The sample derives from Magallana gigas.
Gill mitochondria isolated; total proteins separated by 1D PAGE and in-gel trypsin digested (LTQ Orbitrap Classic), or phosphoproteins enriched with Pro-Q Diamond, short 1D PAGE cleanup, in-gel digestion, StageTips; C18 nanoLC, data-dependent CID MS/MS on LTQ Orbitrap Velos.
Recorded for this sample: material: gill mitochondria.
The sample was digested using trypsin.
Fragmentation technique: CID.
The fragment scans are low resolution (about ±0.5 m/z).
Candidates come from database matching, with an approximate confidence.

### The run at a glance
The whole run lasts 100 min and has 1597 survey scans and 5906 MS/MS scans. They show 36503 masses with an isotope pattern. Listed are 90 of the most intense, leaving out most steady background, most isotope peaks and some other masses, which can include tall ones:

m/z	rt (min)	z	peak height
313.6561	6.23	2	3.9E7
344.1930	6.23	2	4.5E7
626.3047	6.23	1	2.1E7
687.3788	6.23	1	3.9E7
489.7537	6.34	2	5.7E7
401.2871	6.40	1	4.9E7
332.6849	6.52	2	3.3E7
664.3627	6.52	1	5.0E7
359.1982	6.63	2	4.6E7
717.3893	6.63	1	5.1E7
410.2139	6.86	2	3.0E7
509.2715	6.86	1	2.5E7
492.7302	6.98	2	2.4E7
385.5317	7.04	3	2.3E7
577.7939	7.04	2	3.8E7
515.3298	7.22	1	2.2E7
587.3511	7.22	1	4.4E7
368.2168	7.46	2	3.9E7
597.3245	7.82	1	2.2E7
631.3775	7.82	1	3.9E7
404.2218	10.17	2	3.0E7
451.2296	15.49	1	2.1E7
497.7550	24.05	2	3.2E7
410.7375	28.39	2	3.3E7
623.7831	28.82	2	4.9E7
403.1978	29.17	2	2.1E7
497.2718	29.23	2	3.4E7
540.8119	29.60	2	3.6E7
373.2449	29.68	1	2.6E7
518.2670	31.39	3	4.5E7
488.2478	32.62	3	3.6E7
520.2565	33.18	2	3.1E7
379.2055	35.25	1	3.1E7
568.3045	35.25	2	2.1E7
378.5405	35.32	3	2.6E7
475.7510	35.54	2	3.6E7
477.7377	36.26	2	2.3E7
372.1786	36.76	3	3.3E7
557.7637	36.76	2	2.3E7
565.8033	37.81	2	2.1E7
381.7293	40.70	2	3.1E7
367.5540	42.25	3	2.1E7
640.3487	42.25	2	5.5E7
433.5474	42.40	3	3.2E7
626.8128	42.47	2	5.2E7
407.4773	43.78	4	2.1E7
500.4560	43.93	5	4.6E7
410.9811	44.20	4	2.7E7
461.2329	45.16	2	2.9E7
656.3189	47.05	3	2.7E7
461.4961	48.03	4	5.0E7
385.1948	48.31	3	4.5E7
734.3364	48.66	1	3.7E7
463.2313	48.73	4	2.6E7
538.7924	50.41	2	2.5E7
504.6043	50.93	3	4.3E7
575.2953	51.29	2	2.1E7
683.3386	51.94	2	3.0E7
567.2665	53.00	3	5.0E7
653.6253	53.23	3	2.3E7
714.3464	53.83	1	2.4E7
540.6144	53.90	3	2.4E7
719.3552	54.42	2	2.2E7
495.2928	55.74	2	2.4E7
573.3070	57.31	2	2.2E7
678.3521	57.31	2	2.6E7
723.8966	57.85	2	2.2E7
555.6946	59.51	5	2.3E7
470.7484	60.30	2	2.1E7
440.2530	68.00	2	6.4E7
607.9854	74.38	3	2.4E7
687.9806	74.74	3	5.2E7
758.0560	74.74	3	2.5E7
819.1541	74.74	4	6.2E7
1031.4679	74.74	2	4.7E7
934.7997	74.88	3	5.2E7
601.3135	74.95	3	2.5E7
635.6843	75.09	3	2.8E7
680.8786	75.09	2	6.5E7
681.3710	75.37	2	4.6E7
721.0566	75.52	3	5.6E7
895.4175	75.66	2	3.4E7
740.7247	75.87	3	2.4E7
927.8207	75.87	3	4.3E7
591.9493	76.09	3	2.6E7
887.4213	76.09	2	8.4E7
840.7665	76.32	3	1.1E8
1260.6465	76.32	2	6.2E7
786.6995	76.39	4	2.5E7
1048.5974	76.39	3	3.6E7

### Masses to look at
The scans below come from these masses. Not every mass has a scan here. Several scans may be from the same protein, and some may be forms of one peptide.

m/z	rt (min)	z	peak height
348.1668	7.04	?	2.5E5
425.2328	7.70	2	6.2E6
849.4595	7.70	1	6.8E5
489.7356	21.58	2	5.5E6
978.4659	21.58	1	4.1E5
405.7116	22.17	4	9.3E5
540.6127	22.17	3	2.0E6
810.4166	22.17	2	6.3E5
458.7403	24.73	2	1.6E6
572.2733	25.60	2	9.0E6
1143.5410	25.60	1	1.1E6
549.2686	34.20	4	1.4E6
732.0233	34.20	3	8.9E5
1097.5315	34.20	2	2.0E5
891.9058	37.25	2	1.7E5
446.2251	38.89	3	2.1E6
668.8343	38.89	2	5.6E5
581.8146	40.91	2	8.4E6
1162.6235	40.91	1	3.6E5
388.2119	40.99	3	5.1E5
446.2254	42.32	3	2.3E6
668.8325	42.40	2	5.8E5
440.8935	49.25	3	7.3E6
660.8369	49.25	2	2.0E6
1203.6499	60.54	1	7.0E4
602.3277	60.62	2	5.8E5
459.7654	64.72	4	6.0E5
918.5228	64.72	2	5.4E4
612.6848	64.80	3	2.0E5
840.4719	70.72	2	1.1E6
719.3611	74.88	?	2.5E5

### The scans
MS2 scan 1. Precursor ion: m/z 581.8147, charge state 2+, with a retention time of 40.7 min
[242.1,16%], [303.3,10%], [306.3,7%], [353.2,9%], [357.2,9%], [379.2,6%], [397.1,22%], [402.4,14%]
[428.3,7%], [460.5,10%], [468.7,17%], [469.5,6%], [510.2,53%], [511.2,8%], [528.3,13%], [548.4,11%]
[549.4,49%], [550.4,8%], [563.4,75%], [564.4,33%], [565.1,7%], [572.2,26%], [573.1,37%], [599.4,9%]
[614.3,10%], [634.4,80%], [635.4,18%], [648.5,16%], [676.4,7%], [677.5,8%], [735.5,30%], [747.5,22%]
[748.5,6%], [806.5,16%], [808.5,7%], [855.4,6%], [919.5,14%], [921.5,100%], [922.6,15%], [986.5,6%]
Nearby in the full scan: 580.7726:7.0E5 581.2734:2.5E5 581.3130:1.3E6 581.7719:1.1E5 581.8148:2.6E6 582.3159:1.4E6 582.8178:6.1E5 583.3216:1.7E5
Sequence: LQDASVFVQR
Chance of being right: 0.99
Source protein: Protein FAM136A (A0A8W8I1T1, Magallana gigas)
Fragment annotation: b2 (242.1) | y2 (303.3) | b3 (357.2) | y3 (402.4) | b4 (428.3) | y4 (549.4) | y4 13C (550.4) | p-H2O 2+ (573.1) | b6 (614.3) | y5 (648.5) | y6 (735.5) | y7 (806.5) | y8 (921.5) | y8 13C (922.6)

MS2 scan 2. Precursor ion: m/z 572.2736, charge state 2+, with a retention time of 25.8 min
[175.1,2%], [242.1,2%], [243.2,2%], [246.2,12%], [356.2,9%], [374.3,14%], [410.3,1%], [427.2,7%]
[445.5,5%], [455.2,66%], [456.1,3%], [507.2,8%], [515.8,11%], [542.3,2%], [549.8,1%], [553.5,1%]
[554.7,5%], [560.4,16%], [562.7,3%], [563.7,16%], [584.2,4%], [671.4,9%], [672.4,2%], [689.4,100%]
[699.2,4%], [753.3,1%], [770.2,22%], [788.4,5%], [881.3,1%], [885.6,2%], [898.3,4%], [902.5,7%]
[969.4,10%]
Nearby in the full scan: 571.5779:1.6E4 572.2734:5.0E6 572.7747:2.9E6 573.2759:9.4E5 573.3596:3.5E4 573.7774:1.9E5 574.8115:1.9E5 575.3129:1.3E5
Sequence: (+42.01)-AQNVEDAQAR
Chance of being right: 0.99
Source protein: Protein FAM136A (A0A8W8I1T1, Magallana gigas)
Fragment annotation: y1 (175.1) | b2 (242.1) | y2 (246.2) | b3 (356.2) | y3 (374.3) | y4 (445.5) | b4 (455.2) | b4 13C (456.1) | y9 2+ (515.8) | y5 (560.4) | b5 (584.2) | y6-H2O or a6 (671.4) | y6 (689.4) | b6 (699.2) | b7-NH3 (753.3) | b7 (770.2) | y7 (788.4) | y8-NH3 (885.6) | b8 (898.3) | y8 (902.5) | b9 (969.4)

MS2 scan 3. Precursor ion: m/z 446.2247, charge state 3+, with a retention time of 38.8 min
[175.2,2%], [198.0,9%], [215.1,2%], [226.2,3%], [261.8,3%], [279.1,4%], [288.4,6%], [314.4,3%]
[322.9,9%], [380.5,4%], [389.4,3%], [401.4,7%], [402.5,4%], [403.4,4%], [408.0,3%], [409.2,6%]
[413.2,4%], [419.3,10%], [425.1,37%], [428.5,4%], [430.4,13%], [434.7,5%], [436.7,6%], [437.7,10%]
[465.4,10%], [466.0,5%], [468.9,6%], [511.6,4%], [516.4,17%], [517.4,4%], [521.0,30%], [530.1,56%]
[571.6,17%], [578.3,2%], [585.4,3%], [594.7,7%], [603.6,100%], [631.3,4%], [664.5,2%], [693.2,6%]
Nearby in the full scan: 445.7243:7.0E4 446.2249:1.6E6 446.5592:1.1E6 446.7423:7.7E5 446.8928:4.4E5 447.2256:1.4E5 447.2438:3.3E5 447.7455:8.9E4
Sequence: MM(+15.99)EGLDKDIIR
Chance of being right: 0.90
Also possible: M(+15.99)MEGLDKDIIR, probability 0.10
The doubt is over which residue is modified.
Source protein: Protein FAM136A (A0A8W8I1T1, Magallana gigas)
Fragment annotation (first sequence): y1 (175.2) | b2 (279.1) | y2 (288.4) | y5 2+ (322.9) | y3 (401.4) | b4 or y8 2+ (465.4) | b8 2+ (468.9) | y4 (516.4) | y4 13C (517.4) | y9-H2O 2+ (521.0) | y9 2+ (530.1) | b5 (578.3) | y10 2+ (603.6) | b6 (693.2)

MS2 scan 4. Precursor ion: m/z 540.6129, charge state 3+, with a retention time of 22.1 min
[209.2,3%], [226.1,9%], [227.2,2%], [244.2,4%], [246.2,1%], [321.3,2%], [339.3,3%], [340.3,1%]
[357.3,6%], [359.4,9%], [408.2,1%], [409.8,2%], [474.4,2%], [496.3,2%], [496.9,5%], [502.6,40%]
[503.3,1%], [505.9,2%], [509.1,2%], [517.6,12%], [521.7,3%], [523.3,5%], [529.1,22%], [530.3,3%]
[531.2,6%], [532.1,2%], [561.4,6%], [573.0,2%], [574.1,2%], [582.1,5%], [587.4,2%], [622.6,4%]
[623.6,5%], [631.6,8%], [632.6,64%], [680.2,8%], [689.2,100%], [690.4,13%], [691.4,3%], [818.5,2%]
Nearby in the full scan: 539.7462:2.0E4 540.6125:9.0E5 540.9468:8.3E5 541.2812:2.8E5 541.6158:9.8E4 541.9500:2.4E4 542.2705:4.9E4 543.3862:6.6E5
Sequence: DKITENTKESDIAR
Chance of being right: 0.99
Source protein: Protein FAM136A (A0A8W8I1T1, Magallana gigas)
Fragment annotation: b2-H2O (226.1) | b2 (244.2) | b3-H2O (339.3) | b3 (357.3) | y3 (359.4) | y4 (474.4) | y13 3+ (502.6) | y9 2+ (517.6) | y5 (561.4) | y10 2+ (582.1) | b5 (587.4) | b11 2+ (631.6) | y11 2+ (632.6) | y12 2+ (689.2) | y6 (690.4) | y6 13C (691.4) | y7 (818.5)

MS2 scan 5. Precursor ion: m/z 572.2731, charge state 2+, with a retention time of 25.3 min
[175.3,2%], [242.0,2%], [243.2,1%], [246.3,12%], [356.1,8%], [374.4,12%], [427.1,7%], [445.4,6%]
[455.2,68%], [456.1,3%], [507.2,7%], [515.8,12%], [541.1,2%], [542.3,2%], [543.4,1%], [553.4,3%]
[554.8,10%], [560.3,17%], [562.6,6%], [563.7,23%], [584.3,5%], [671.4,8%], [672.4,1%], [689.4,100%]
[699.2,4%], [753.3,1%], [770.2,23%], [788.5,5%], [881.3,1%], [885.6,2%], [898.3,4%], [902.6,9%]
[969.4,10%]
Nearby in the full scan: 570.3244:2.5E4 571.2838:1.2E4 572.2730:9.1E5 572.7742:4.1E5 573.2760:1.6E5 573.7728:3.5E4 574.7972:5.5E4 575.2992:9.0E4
The same precursor as scan 2 and at about the same time. Shared peaks include that scan's y2, y3, y4, y5, y6, y7, y8 and y9 2+.
Sequence: (+42.01)-AQNVEDAQAR
Chance of being right: 0.99
Source protein: Protein FAM136A (A0A8W8I1T1, Magallana gigas)
Fragment annotation: y1 (175.3) | b2 (242.0) | y2 (246.3) | b3 (356.1) | y3 (374.4) | y4 (445.4) | b4 (455.2) | b4 13C (456.1) | y9 2+ (515.8) | y5-H2O (542.3) | y5 (560.3) | b5 (584.3) | y6-H2O or a6 (671.4) | y6 (689.4) | b6 (699.2) | b7-NH3 (753.3) | b7 (770.2) | y7 (788.5) | b8 (898.3) | y8 (902.6) | b9 (969.4)

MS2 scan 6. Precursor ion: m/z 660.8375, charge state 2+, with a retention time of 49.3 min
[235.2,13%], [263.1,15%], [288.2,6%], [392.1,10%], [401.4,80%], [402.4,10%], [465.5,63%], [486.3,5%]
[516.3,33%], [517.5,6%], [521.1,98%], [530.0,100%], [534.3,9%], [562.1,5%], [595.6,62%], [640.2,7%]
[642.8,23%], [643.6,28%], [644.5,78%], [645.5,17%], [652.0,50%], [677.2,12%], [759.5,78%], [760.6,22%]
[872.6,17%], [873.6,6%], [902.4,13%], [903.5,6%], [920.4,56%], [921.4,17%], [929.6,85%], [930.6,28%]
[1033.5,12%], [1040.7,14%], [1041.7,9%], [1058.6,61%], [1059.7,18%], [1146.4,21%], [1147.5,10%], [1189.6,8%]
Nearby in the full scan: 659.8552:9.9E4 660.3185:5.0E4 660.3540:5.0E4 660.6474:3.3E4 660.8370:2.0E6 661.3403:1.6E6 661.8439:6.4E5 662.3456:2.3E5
Against scan 3, this peptide measures about 15.99 Da lighter. Recurring here: scan 3's y2, y3, y4 and y9 2+. Shifted by that mass, divided by the ion's charge: scan 3's b2 to 263.1, b5 to 562.1, b6 to 677.2, y10 2+ to 595.6.
Sequence: MMEGLDKDIIR
Chance of being right: 0.99
Source protein: Protein FAM136A (A0A8W8I1T1, Magallana gigas)
Fragment annotation: a2 (235.2) | b2 (263.1) | y2 (288.2) | b3 (392.1) | y3 (401.4) | y3 13C (402.4) | y8 2+ (465.5) | y4 (516.3) | y4 13C (517.5) | y9 2+ (530.0) | a5 (534.3) | b5 (562.1) | y10 2+ (595.6) | y5 (644.5) | y5 13C (645.5) | p-H2O 2+ (652.0) | b6 (677.2) | y6 (759.5) | y6 13C (760.6) | y7 (872.6) | y7 13C (873.6) | b8-H2O (902.4) | b8 (920.4) | b8 13C (921.4) | y8 (929.6) | y8 13C (930.6) | b9 (1033.5) | y9-H2O (1040.7) | y9-H2O 13C (1041.7) | y9 (1058.6) | y9 13C (1059.7) | y10 (1189.6)

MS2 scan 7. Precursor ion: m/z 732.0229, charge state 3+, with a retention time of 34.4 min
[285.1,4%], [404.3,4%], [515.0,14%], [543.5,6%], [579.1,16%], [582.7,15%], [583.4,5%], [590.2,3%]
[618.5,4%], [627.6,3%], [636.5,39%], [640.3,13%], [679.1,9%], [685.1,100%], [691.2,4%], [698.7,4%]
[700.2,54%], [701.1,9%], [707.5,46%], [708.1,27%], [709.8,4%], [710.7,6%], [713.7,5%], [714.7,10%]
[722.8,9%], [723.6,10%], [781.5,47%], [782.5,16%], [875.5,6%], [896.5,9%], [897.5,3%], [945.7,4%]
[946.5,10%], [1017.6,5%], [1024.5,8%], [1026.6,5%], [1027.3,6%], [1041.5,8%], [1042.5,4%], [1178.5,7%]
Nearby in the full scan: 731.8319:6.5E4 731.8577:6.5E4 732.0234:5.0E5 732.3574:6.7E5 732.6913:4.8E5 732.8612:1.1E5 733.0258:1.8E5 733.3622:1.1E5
Sequence: AAPGGDKKTESGAGADPSFQFR
Chance of being right: 0.90
Source protein: Ribosomal protein S10 (CGI_10012002, Q70MT4, Magallana gigas)
Fragment annotation: b19 3+ (582.7) | y20-H2O 3+ or y20-NH3 3+ (679.1) | y13 2+ (685.1) | b16 2+ (707.5) | y6 (781.5) | y6 13C (782.5) | y7 (896.5) | y7 13C (897.5) | y20-H2O 2+ (1017.6) | y20 2+ (1026.6)

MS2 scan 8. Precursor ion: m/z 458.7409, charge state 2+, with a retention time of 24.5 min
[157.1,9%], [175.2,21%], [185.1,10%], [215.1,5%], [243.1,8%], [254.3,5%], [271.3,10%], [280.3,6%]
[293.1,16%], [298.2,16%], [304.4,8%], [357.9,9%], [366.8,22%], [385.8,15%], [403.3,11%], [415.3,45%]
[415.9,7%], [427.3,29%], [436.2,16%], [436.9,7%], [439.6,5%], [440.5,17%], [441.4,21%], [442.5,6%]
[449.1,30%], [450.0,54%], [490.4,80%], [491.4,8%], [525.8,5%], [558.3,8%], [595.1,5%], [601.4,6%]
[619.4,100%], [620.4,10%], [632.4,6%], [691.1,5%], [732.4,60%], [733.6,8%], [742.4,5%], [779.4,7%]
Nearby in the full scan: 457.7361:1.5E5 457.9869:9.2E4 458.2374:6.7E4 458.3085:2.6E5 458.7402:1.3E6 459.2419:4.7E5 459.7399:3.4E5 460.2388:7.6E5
Sequence: SPIESVER
Chance of being right: 0.99
Source protein: Protein FAM136A (A0A8W8I1T1, Magallana gigas)
Fragment annotation: a2 or y1-H2O (157.1) | y1 (175.2) | b2 (185.1) | b3-H2O (280.3) | b3 (298.2) | y2 (304.4) | y6-H2O 2+ (357.9) | y6 2+ (366.8) | y3 (403.3) | y7 2+ (415.3) | b4 (427.3) | p-H2O 2+ (450.0) | y4 (490.4) | y4 13C (491.4) | y5-H2O (601.4) | y5 (619.4) | y5 13C (620.4) | y6 (732.4) | y6 13C (733.6) | b7 (742.4)

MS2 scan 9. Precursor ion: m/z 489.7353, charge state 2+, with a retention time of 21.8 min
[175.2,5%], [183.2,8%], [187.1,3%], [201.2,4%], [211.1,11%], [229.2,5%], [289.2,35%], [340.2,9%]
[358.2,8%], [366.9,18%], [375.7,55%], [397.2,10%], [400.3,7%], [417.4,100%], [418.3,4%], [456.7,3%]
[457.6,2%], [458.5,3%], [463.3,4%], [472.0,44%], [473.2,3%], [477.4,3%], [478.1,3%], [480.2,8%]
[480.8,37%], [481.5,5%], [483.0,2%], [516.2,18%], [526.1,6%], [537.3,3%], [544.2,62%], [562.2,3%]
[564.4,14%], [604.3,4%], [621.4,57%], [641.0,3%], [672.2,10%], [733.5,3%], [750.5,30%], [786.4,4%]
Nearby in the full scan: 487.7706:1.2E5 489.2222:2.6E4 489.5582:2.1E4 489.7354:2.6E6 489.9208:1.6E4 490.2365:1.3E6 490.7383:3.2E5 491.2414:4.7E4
Sequence: EVEGFQNR
Chance of being right: 0.99
Source protein: Protein FAM136A (A0A8W8I1T1, Magallana gigas)
Fragment annotation: y1 (175.2) | a2 (201.2) | b2-H2O (211.1) | b2 (229.2) | y2 (289.2) | b3-H2O (340.2) | b3 (358.2) | y6-H2O 2+ (366.9) | y6 2+ (375.7) | b4-H2O (397.2) | y3-NH3 (400.3) | y3 (417.4) | y3 13C (418.3) | p-H2O 2+ (480.8) | b5 (562.2) | y4 (564.4) | y5-NH3 (604.3) | y5 (621.4) | y6-NH3 (733.5) | y6 (750.5) | b7-H2O (786.4)

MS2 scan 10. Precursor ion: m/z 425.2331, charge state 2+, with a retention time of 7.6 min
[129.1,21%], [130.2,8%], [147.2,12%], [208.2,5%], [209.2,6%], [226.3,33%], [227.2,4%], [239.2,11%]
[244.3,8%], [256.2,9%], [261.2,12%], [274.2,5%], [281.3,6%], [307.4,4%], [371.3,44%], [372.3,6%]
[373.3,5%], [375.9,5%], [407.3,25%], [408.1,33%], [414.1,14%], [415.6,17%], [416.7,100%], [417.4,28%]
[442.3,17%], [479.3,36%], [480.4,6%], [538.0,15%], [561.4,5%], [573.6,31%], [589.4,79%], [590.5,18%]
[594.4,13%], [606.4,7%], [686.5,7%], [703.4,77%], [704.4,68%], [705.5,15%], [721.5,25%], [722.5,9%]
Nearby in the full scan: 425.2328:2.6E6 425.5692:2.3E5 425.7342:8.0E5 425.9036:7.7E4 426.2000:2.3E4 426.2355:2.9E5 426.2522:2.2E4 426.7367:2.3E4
Sequence: VRDAFNK
Chance of being right: 0.95
Source protein: Protein FAM136A (A0A8W8I1T1, Magallana gigas)
Fragment annotation: y1-H2O (129.1) | y1 (147.2) | b2-NH3 (239.2) | y2-NH3 (244.3) | b2 (256.2) | y2 (261.2) | b3 (371.3) | b3 13C (372.3) | y6 2+ (375.9) | b4 (442.3) | y4 (479.3) | y4 13C (480.4) | a5 (561.4) | b5 (589.4) | b5 13C (590.5) | y5 (594.4) | b6-NH3 (686.5) | b6 (703.4)

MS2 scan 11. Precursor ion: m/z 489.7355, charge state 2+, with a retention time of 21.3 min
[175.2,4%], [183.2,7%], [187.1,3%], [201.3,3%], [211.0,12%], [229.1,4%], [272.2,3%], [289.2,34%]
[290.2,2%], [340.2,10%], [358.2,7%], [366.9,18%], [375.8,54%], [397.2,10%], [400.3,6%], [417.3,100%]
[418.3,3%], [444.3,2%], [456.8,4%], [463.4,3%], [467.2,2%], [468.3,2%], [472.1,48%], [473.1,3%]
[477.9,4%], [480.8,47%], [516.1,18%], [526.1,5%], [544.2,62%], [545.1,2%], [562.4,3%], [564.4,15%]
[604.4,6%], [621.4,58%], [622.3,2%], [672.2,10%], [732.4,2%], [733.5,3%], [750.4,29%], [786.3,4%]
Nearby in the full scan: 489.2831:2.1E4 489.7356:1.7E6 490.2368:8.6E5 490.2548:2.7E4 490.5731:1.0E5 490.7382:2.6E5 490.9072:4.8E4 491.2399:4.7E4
The same precursor as scan 9. Shared peaks include scan 9's b5, y1, y2, y3, y4, y5, y6 and y6 2+.
Sequence: EVEGFQNR
Chance of being right: 0.99
Source protein: Protein FAM136A (A0A8W8I1T1, Magallana gigas)
Fragment annotation: y1 (175.2) | a2 (201.3) | b2-H2O (211.0) | b2 (229.1) | y2-NH3 (272.2) | y2 (289.2) | b3-H2O (340.2) | b3 (358.2) | y6-H2O 2+ (366.9) | y6 2+ (375.8) | b4-H2O (397.2) | y3-NH3 (400.3) | y3 (417.3) | y3 13C (418.3) | p-H2O 2+ (480.8) | b5 (562.4) | y4 (564.4) | y5-NH3 (604.4) | y5 (621.4) | y5 13C (622.3) | y6-H2O (732.4) | y6-NH3 (733.5) | y6 (750.4) | b7-H2O (786.3)

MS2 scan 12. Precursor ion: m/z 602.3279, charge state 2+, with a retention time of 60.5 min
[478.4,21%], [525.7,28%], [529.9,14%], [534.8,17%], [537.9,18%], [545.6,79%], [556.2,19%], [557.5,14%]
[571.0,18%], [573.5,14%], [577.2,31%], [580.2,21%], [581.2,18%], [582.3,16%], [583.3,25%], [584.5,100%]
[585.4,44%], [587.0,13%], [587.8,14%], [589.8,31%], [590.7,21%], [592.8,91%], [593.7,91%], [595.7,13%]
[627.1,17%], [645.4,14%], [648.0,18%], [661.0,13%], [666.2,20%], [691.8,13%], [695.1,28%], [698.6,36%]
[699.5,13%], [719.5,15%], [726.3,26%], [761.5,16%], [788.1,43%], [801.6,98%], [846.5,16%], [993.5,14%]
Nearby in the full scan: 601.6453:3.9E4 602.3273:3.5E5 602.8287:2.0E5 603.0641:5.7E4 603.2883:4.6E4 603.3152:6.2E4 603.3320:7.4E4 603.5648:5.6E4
Sequence: (+42.01)-STVLIAVDESK
Chance of being right: 0.95
Source protein: UspA domain-containing protein (A0A8W8M4A3, Magallana gigas)
Fragment annotation: y4 or y9-H2O 2+ (478.4) | y10 2+ (537.9) | b5 (556.2) | y5 (577.2) | b7 (726.3)

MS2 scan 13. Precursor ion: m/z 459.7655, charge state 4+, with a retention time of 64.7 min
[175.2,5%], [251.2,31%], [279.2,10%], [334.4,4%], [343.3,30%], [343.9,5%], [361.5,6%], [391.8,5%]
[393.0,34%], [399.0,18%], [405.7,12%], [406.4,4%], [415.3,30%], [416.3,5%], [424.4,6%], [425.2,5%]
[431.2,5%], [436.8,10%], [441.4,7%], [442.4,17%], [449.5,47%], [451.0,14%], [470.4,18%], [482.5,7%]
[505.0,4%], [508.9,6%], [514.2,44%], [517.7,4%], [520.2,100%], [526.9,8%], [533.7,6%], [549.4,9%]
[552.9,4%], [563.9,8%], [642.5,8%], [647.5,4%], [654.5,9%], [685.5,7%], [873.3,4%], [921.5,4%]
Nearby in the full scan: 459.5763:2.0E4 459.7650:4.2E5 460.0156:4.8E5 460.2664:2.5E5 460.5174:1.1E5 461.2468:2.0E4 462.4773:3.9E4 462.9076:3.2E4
Sequence: DYLHLPAEIVPATLKR
Chance of being right: 0.99
Source protein: Ribosomal protein S10 (CGI_10012002, Q70MT4, Magallana gigas)
Fragment annotation: y1 (175.2) | a2 (251.2) | b2 (279.2) | y9 3+ or y6 2+ (343.3) | y7 2+ (393.0) | y11 3+ (399.0) | b7 2+ (405.7) | y12 3+ (436.8) | y8 2+ (449.5) | b8 2+ (470.4) | y13 3+ (482.5) | y9-H2O 2+ (505.0) | y9 2+ (514.2) | y14 3+ (520.2) | b9 2+ (526.9) | y10 2+ (549.4) | b5 (642.5) | y12 2+ (654.5) | y6 (685.5) | b8-H2O (921.5)

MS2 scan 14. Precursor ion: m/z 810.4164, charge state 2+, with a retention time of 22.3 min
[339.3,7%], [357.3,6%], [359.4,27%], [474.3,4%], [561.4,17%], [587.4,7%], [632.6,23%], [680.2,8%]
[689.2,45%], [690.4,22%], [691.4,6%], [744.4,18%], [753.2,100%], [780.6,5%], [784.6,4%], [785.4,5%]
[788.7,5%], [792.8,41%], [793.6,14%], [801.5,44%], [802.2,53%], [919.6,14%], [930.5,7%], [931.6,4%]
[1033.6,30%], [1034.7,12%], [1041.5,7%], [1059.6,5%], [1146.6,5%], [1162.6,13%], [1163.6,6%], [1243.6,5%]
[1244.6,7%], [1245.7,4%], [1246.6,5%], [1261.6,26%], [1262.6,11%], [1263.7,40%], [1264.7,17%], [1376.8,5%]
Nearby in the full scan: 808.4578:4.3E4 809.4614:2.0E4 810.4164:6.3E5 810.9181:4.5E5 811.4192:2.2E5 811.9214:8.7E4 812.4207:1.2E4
The same neutral mass as scan 4, in a different charge state and at about the same time. The peaks in common include that scan's b3, b5, y3, y4, y5, y6, y11 2+ and y12 2+.
Sequence: DKITENTKESDIAR
Chance of being right: 0.99
Source protein: Protein FAM136A (A0A8W8I1T1, Magallana gigas)
Fragment annotation: b3-H2O (339.3) | b3 (357.3) | y3 (359.4) | y4 (474.3) | y5 (561.4) | b5 (587.4) | y11 2+ (632.6) | y12-H2O 2+ (680.2) | y12 2+ (689.2) | y6 (690.4) | y6 13C (691.4) | y13 2+ (753.2) | b7-NH3 (785.4) | p-H2O 2+ (801.5) | y8 (919.6) | b8 (930.5) | b8 13C (931.6) | y9 (1033.6) | y9 13C (1034.7) | b9-H2O (1041.5) | b9 (1059.6) | b10 (1146.6) | y10 (1162.6) | y10 13C (1163.6) | b11-H2O (1243.6) | b11-NH3 (1244.6) | y11-NH3 (1246.6) | b11 (1261.6) | b11 13C (1262.6) | y11 (1263.7) | y11 13C (1264.7) | y12 (1376.8)

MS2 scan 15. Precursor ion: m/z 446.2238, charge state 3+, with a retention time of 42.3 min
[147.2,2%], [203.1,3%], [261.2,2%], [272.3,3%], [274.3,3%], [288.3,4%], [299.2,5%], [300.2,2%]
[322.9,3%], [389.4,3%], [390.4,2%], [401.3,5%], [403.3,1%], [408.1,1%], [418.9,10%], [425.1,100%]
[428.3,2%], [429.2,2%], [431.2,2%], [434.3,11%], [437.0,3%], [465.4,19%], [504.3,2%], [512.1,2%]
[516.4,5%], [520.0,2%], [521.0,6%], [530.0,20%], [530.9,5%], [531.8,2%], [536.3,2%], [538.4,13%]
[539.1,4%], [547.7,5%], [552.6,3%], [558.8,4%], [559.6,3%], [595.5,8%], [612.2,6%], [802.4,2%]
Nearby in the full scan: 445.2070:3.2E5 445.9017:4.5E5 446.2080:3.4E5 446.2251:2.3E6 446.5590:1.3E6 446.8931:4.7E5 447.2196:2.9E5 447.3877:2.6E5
The same precursor as scan 3, but 4 min later. A modification may sit on another residue here, which would move the fragments between the two sites. The peaks in common include scan 3's y2, y3, y4, y5 2+ and y9 2+.
Sequence: M(+15.99)MEGLDKDIIR
Chance of being right: 0.90
Also possible: MM(+15.99)EGLDKDIIR, probability 0.10
The doubt is over which residue is modified.
Source protein: Protein FAM136A (A0A8W8I1T1, Magallana gigas)
Fragment annotation (first sequence): b2-H2O (261.2) | y2 (288.3) | y5 2+ (322.9) | y3 (401.3) | y7 2+ (437.0) | y8 2+ (465.4) | y4 (516.4) | y9 2+ (530.0) | y10 2+ (595.5)

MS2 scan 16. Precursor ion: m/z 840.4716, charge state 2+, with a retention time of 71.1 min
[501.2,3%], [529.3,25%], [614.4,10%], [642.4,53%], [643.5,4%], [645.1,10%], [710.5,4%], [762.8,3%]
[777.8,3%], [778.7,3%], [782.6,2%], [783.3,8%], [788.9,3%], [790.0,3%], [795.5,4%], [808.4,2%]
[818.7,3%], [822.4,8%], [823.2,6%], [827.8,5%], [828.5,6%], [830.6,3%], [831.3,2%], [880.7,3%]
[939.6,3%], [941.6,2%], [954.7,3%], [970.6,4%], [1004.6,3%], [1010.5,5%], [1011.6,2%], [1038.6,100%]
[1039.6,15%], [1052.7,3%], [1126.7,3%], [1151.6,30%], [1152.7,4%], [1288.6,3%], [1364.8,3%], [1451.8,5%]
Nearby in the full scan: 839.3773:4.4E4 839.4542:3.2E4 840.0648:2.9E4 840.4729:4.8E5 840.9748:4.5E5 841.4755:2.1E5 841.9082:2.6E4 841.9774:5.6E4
Sequence: DYLHLPAEIVPATLK
Chance of being right: 0.99
Source protein: Ribosomal protein S10 (CGI_10012002, Q70MT4, Magallana gigas)
Fragment annotation: a4 (501.2) | y5 or b4 (529.3) | a5 (614.4) | b5 (642.4) | b5 13C (643.5) | y12 2+ (645.1) | b8 (939.6) | y9 (941.6) | y10 (1038.6) | y10 13C (1039.6) | b9 (1052.7) | y11 or b10 (1151.6) | y12 (1288.6)

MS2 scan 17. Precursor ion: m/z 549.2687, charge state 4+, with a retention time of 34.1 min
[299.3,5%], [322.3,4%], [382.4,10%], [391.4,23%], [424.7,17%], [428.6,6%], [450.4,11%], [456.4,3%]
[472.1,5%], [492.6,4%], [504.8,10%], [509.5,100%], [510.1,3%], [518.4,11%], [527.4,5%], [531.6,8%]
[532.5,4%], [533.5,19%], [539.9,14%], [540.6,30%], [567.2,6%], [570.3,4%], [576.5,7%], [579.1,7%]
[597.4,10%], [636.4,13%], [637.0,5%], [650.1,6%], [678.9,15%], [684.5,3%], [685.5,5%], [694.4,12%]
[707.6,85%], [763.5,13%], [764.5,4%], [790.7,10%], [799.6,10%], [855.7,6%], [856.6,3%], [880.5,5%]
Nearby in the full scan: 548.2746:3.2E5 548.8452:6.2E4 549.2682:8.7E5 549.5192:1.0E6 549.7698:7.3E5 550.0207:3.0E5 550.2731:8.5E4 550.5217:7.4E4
Sequence: AAPGGDKKTESGAGADPSFQFR
Chance of being right: 0.90
Source protein: Ribosomal protein S10 (CGI_10012002, Q70MT4, Magallana gigas)
Fragment annotation: y2 (322.3) | y3 (450.4) | y15 3+ or b18 3+ (533.5) | y4 or b7 (597.4) | b15 2+ (650.1) | y5 (684.5) | b16 2+ (707.6) | y6-H2O (763.5) | b18-H2O 2+ or y15-H2O 2+ (790.7) | y15 2+ or b18 2+ (799.6)

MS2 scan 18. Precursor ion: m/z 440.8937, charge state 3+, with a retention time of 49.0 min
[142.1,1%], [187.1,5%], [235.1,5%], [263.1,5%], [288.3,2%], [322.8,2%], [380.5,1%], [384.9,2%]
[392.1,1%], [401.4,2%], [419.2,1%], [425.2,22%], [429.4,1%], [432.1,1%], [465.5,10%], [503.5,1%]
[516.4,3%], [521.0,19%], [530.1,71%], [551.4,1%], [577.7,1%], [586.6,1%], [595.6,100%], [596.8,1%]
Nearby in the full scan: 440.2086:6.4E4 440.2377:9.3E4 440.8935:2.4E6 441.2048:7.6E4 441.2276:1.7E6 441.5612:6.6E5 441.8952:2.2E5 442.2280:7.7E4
The same neutral mass as scan 6, in a different charge state and at about the same time. Recurring here: that scan's b2, y2, y4, y8 2+, y9 2+ and y10 2+.
Sequence: MMEGLDKDIIR
Chance of being right: 0.99
Source protein: Protein FAM136A (A0A8W8I1T1, Magallana gigas)
Fragment annotation: a2 (235.1) | b2 (263.1) | y2 (288.3) | y5 2+ (322.8) | y8 2+ (465.5) | y4 (516.4) | y9-H2O 2+ (521.0) | y9 2+ (530.1) | y10 2+ (595.6)

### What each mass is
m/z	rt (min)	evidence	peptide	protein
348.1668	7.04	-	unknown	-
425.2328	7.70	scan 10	VRDAFNK	Protein FAM136A (A0A8W8I1T1)
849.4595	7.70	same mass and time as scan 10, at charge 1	VRDAFNK	Protein FAM136A (A0A8W8I1T1)
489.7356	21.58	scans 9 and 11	EVEGFQNR	Protein FAM136A (A0A8W8I1T1)
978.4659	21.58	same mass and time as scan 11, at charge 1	EVEGFQNR	Protein FAM136A (A0A8W8I1T1)
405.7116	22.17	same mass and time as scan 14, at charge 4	DKITENTKESDIAR	Protein FAM136A (A0A8W8I1T1)
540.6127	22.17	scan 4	DKITENTKESDIAR	Protein FAM136A (A0A8W8I1T1)
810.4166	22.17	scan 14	DKITENTKESDIAR	Protein FAM136A (A0A8W8I1T1)
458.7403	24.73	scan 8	SPIESVER	Protein FAM136A (A0A8W8I1T1)
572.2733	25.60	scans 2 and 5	(+42.01)-AQNVEDAQAR	Protein FAM136A (A0A8W8I1T1)
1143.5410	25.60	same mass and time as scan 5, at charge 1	(+42.01)-AQNVEDAQAR	Protein FAM136A (A0A8W8I1T1)
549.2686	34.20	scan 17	AAPGGDKKTESGAGADPSFQFR	Ribosomal protein S10 (Q70MT4)
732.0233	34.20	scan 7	AAPGGDKKTESGAGADPSFQFR	Ribosomal protein S10 (Q70MT4)
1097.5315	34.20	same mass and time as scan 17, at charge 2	AAPGGDKKTESGAGADPSFQFR	Ribosomal protein S10 (Q70MT4)
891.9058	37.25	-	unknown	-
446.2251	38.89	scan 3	MM(+15.99)EGLDKDIIR (site uncertain)	Protein FAM136A (A0A8W8I1T1)
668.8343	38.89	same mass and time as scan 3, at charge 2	MM(+15.99)EGLDKDIIR (site uncertain)	Protein FAM136A (A0A8W8I1T1)
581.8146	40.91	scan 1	LQDASVFVQR	Protein FAM136A (A0A8W8I1T1)
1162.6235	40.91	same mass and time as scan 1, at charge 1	LQDASVFVQR	Protein FAM136A (A0A8W8I1T1)
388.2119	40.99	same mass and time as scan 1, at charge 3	LQDASVFVQR	Protein FAM136A (A0A8W8I1T1)
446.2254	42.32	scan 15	M(+15.99)MEGLDKDIIR (site uncertain)	Protein FAM136A (A0A8W8I1T1)
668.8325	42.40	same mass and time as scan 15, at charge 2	M(+15.99)MEGLDKDIIR (site uncertain)	Protein FAM136A (A0A8W8I1T1)
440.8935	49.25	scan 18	MMEGLDKDIIR	Protein FAM136A (A0A8W8I1T1)
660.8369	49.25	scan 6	MMEGLDKDIIR	Protein FAM136A (A0A8W8I1T1)
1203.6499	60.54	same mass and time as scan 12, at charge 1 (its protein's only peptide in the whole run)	(+42.01)-STVLIAVDESK	UspA domain-containing protein (A0A8W8M4A3) (rests on one peptide)
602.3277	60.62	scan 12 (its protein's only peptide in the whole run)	(+42.01)-STVLIAVDESK	UspA domain-containing protein (A0A8W8M4A3) (rests on one peptide)
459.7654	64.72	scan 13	DYLHLPAEIVPATLKR	Ribosomal protein S10 (Q70MT4)
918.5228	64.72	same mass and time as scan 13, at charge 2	DYLHLPAEIVPATLKR	Ribosomal protein S10 (Q70MT4)
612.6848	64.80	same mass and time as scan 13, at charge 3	DYLHLPAEIVPATLKR	Ribosomal protein S10 (Q70MT4)
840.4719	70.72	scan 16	DYLHLPAEIVPATLK	Ribosomal protein S10 (Q70MT4)
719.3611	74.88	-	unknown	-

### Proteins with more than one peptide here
- Scans 1, 2, 3, 4, 5, 6, 8, 9, 10, 11, 14, 15 and 18: 7 peptides of Protein FAM136A (A0A8W8I1T1, Magallana gigas). These scans cover residues 2-29, 48-55, 64-81 and 95-108 of its 302 residues.
- Scans 7, 13, 16 and 17: 3 peptides of Ribosomal protein S10 (CGI_10012002, Q70MT4, Magallana gigas). These scans cover residues 78-93 and 125-146 of its 161 residues.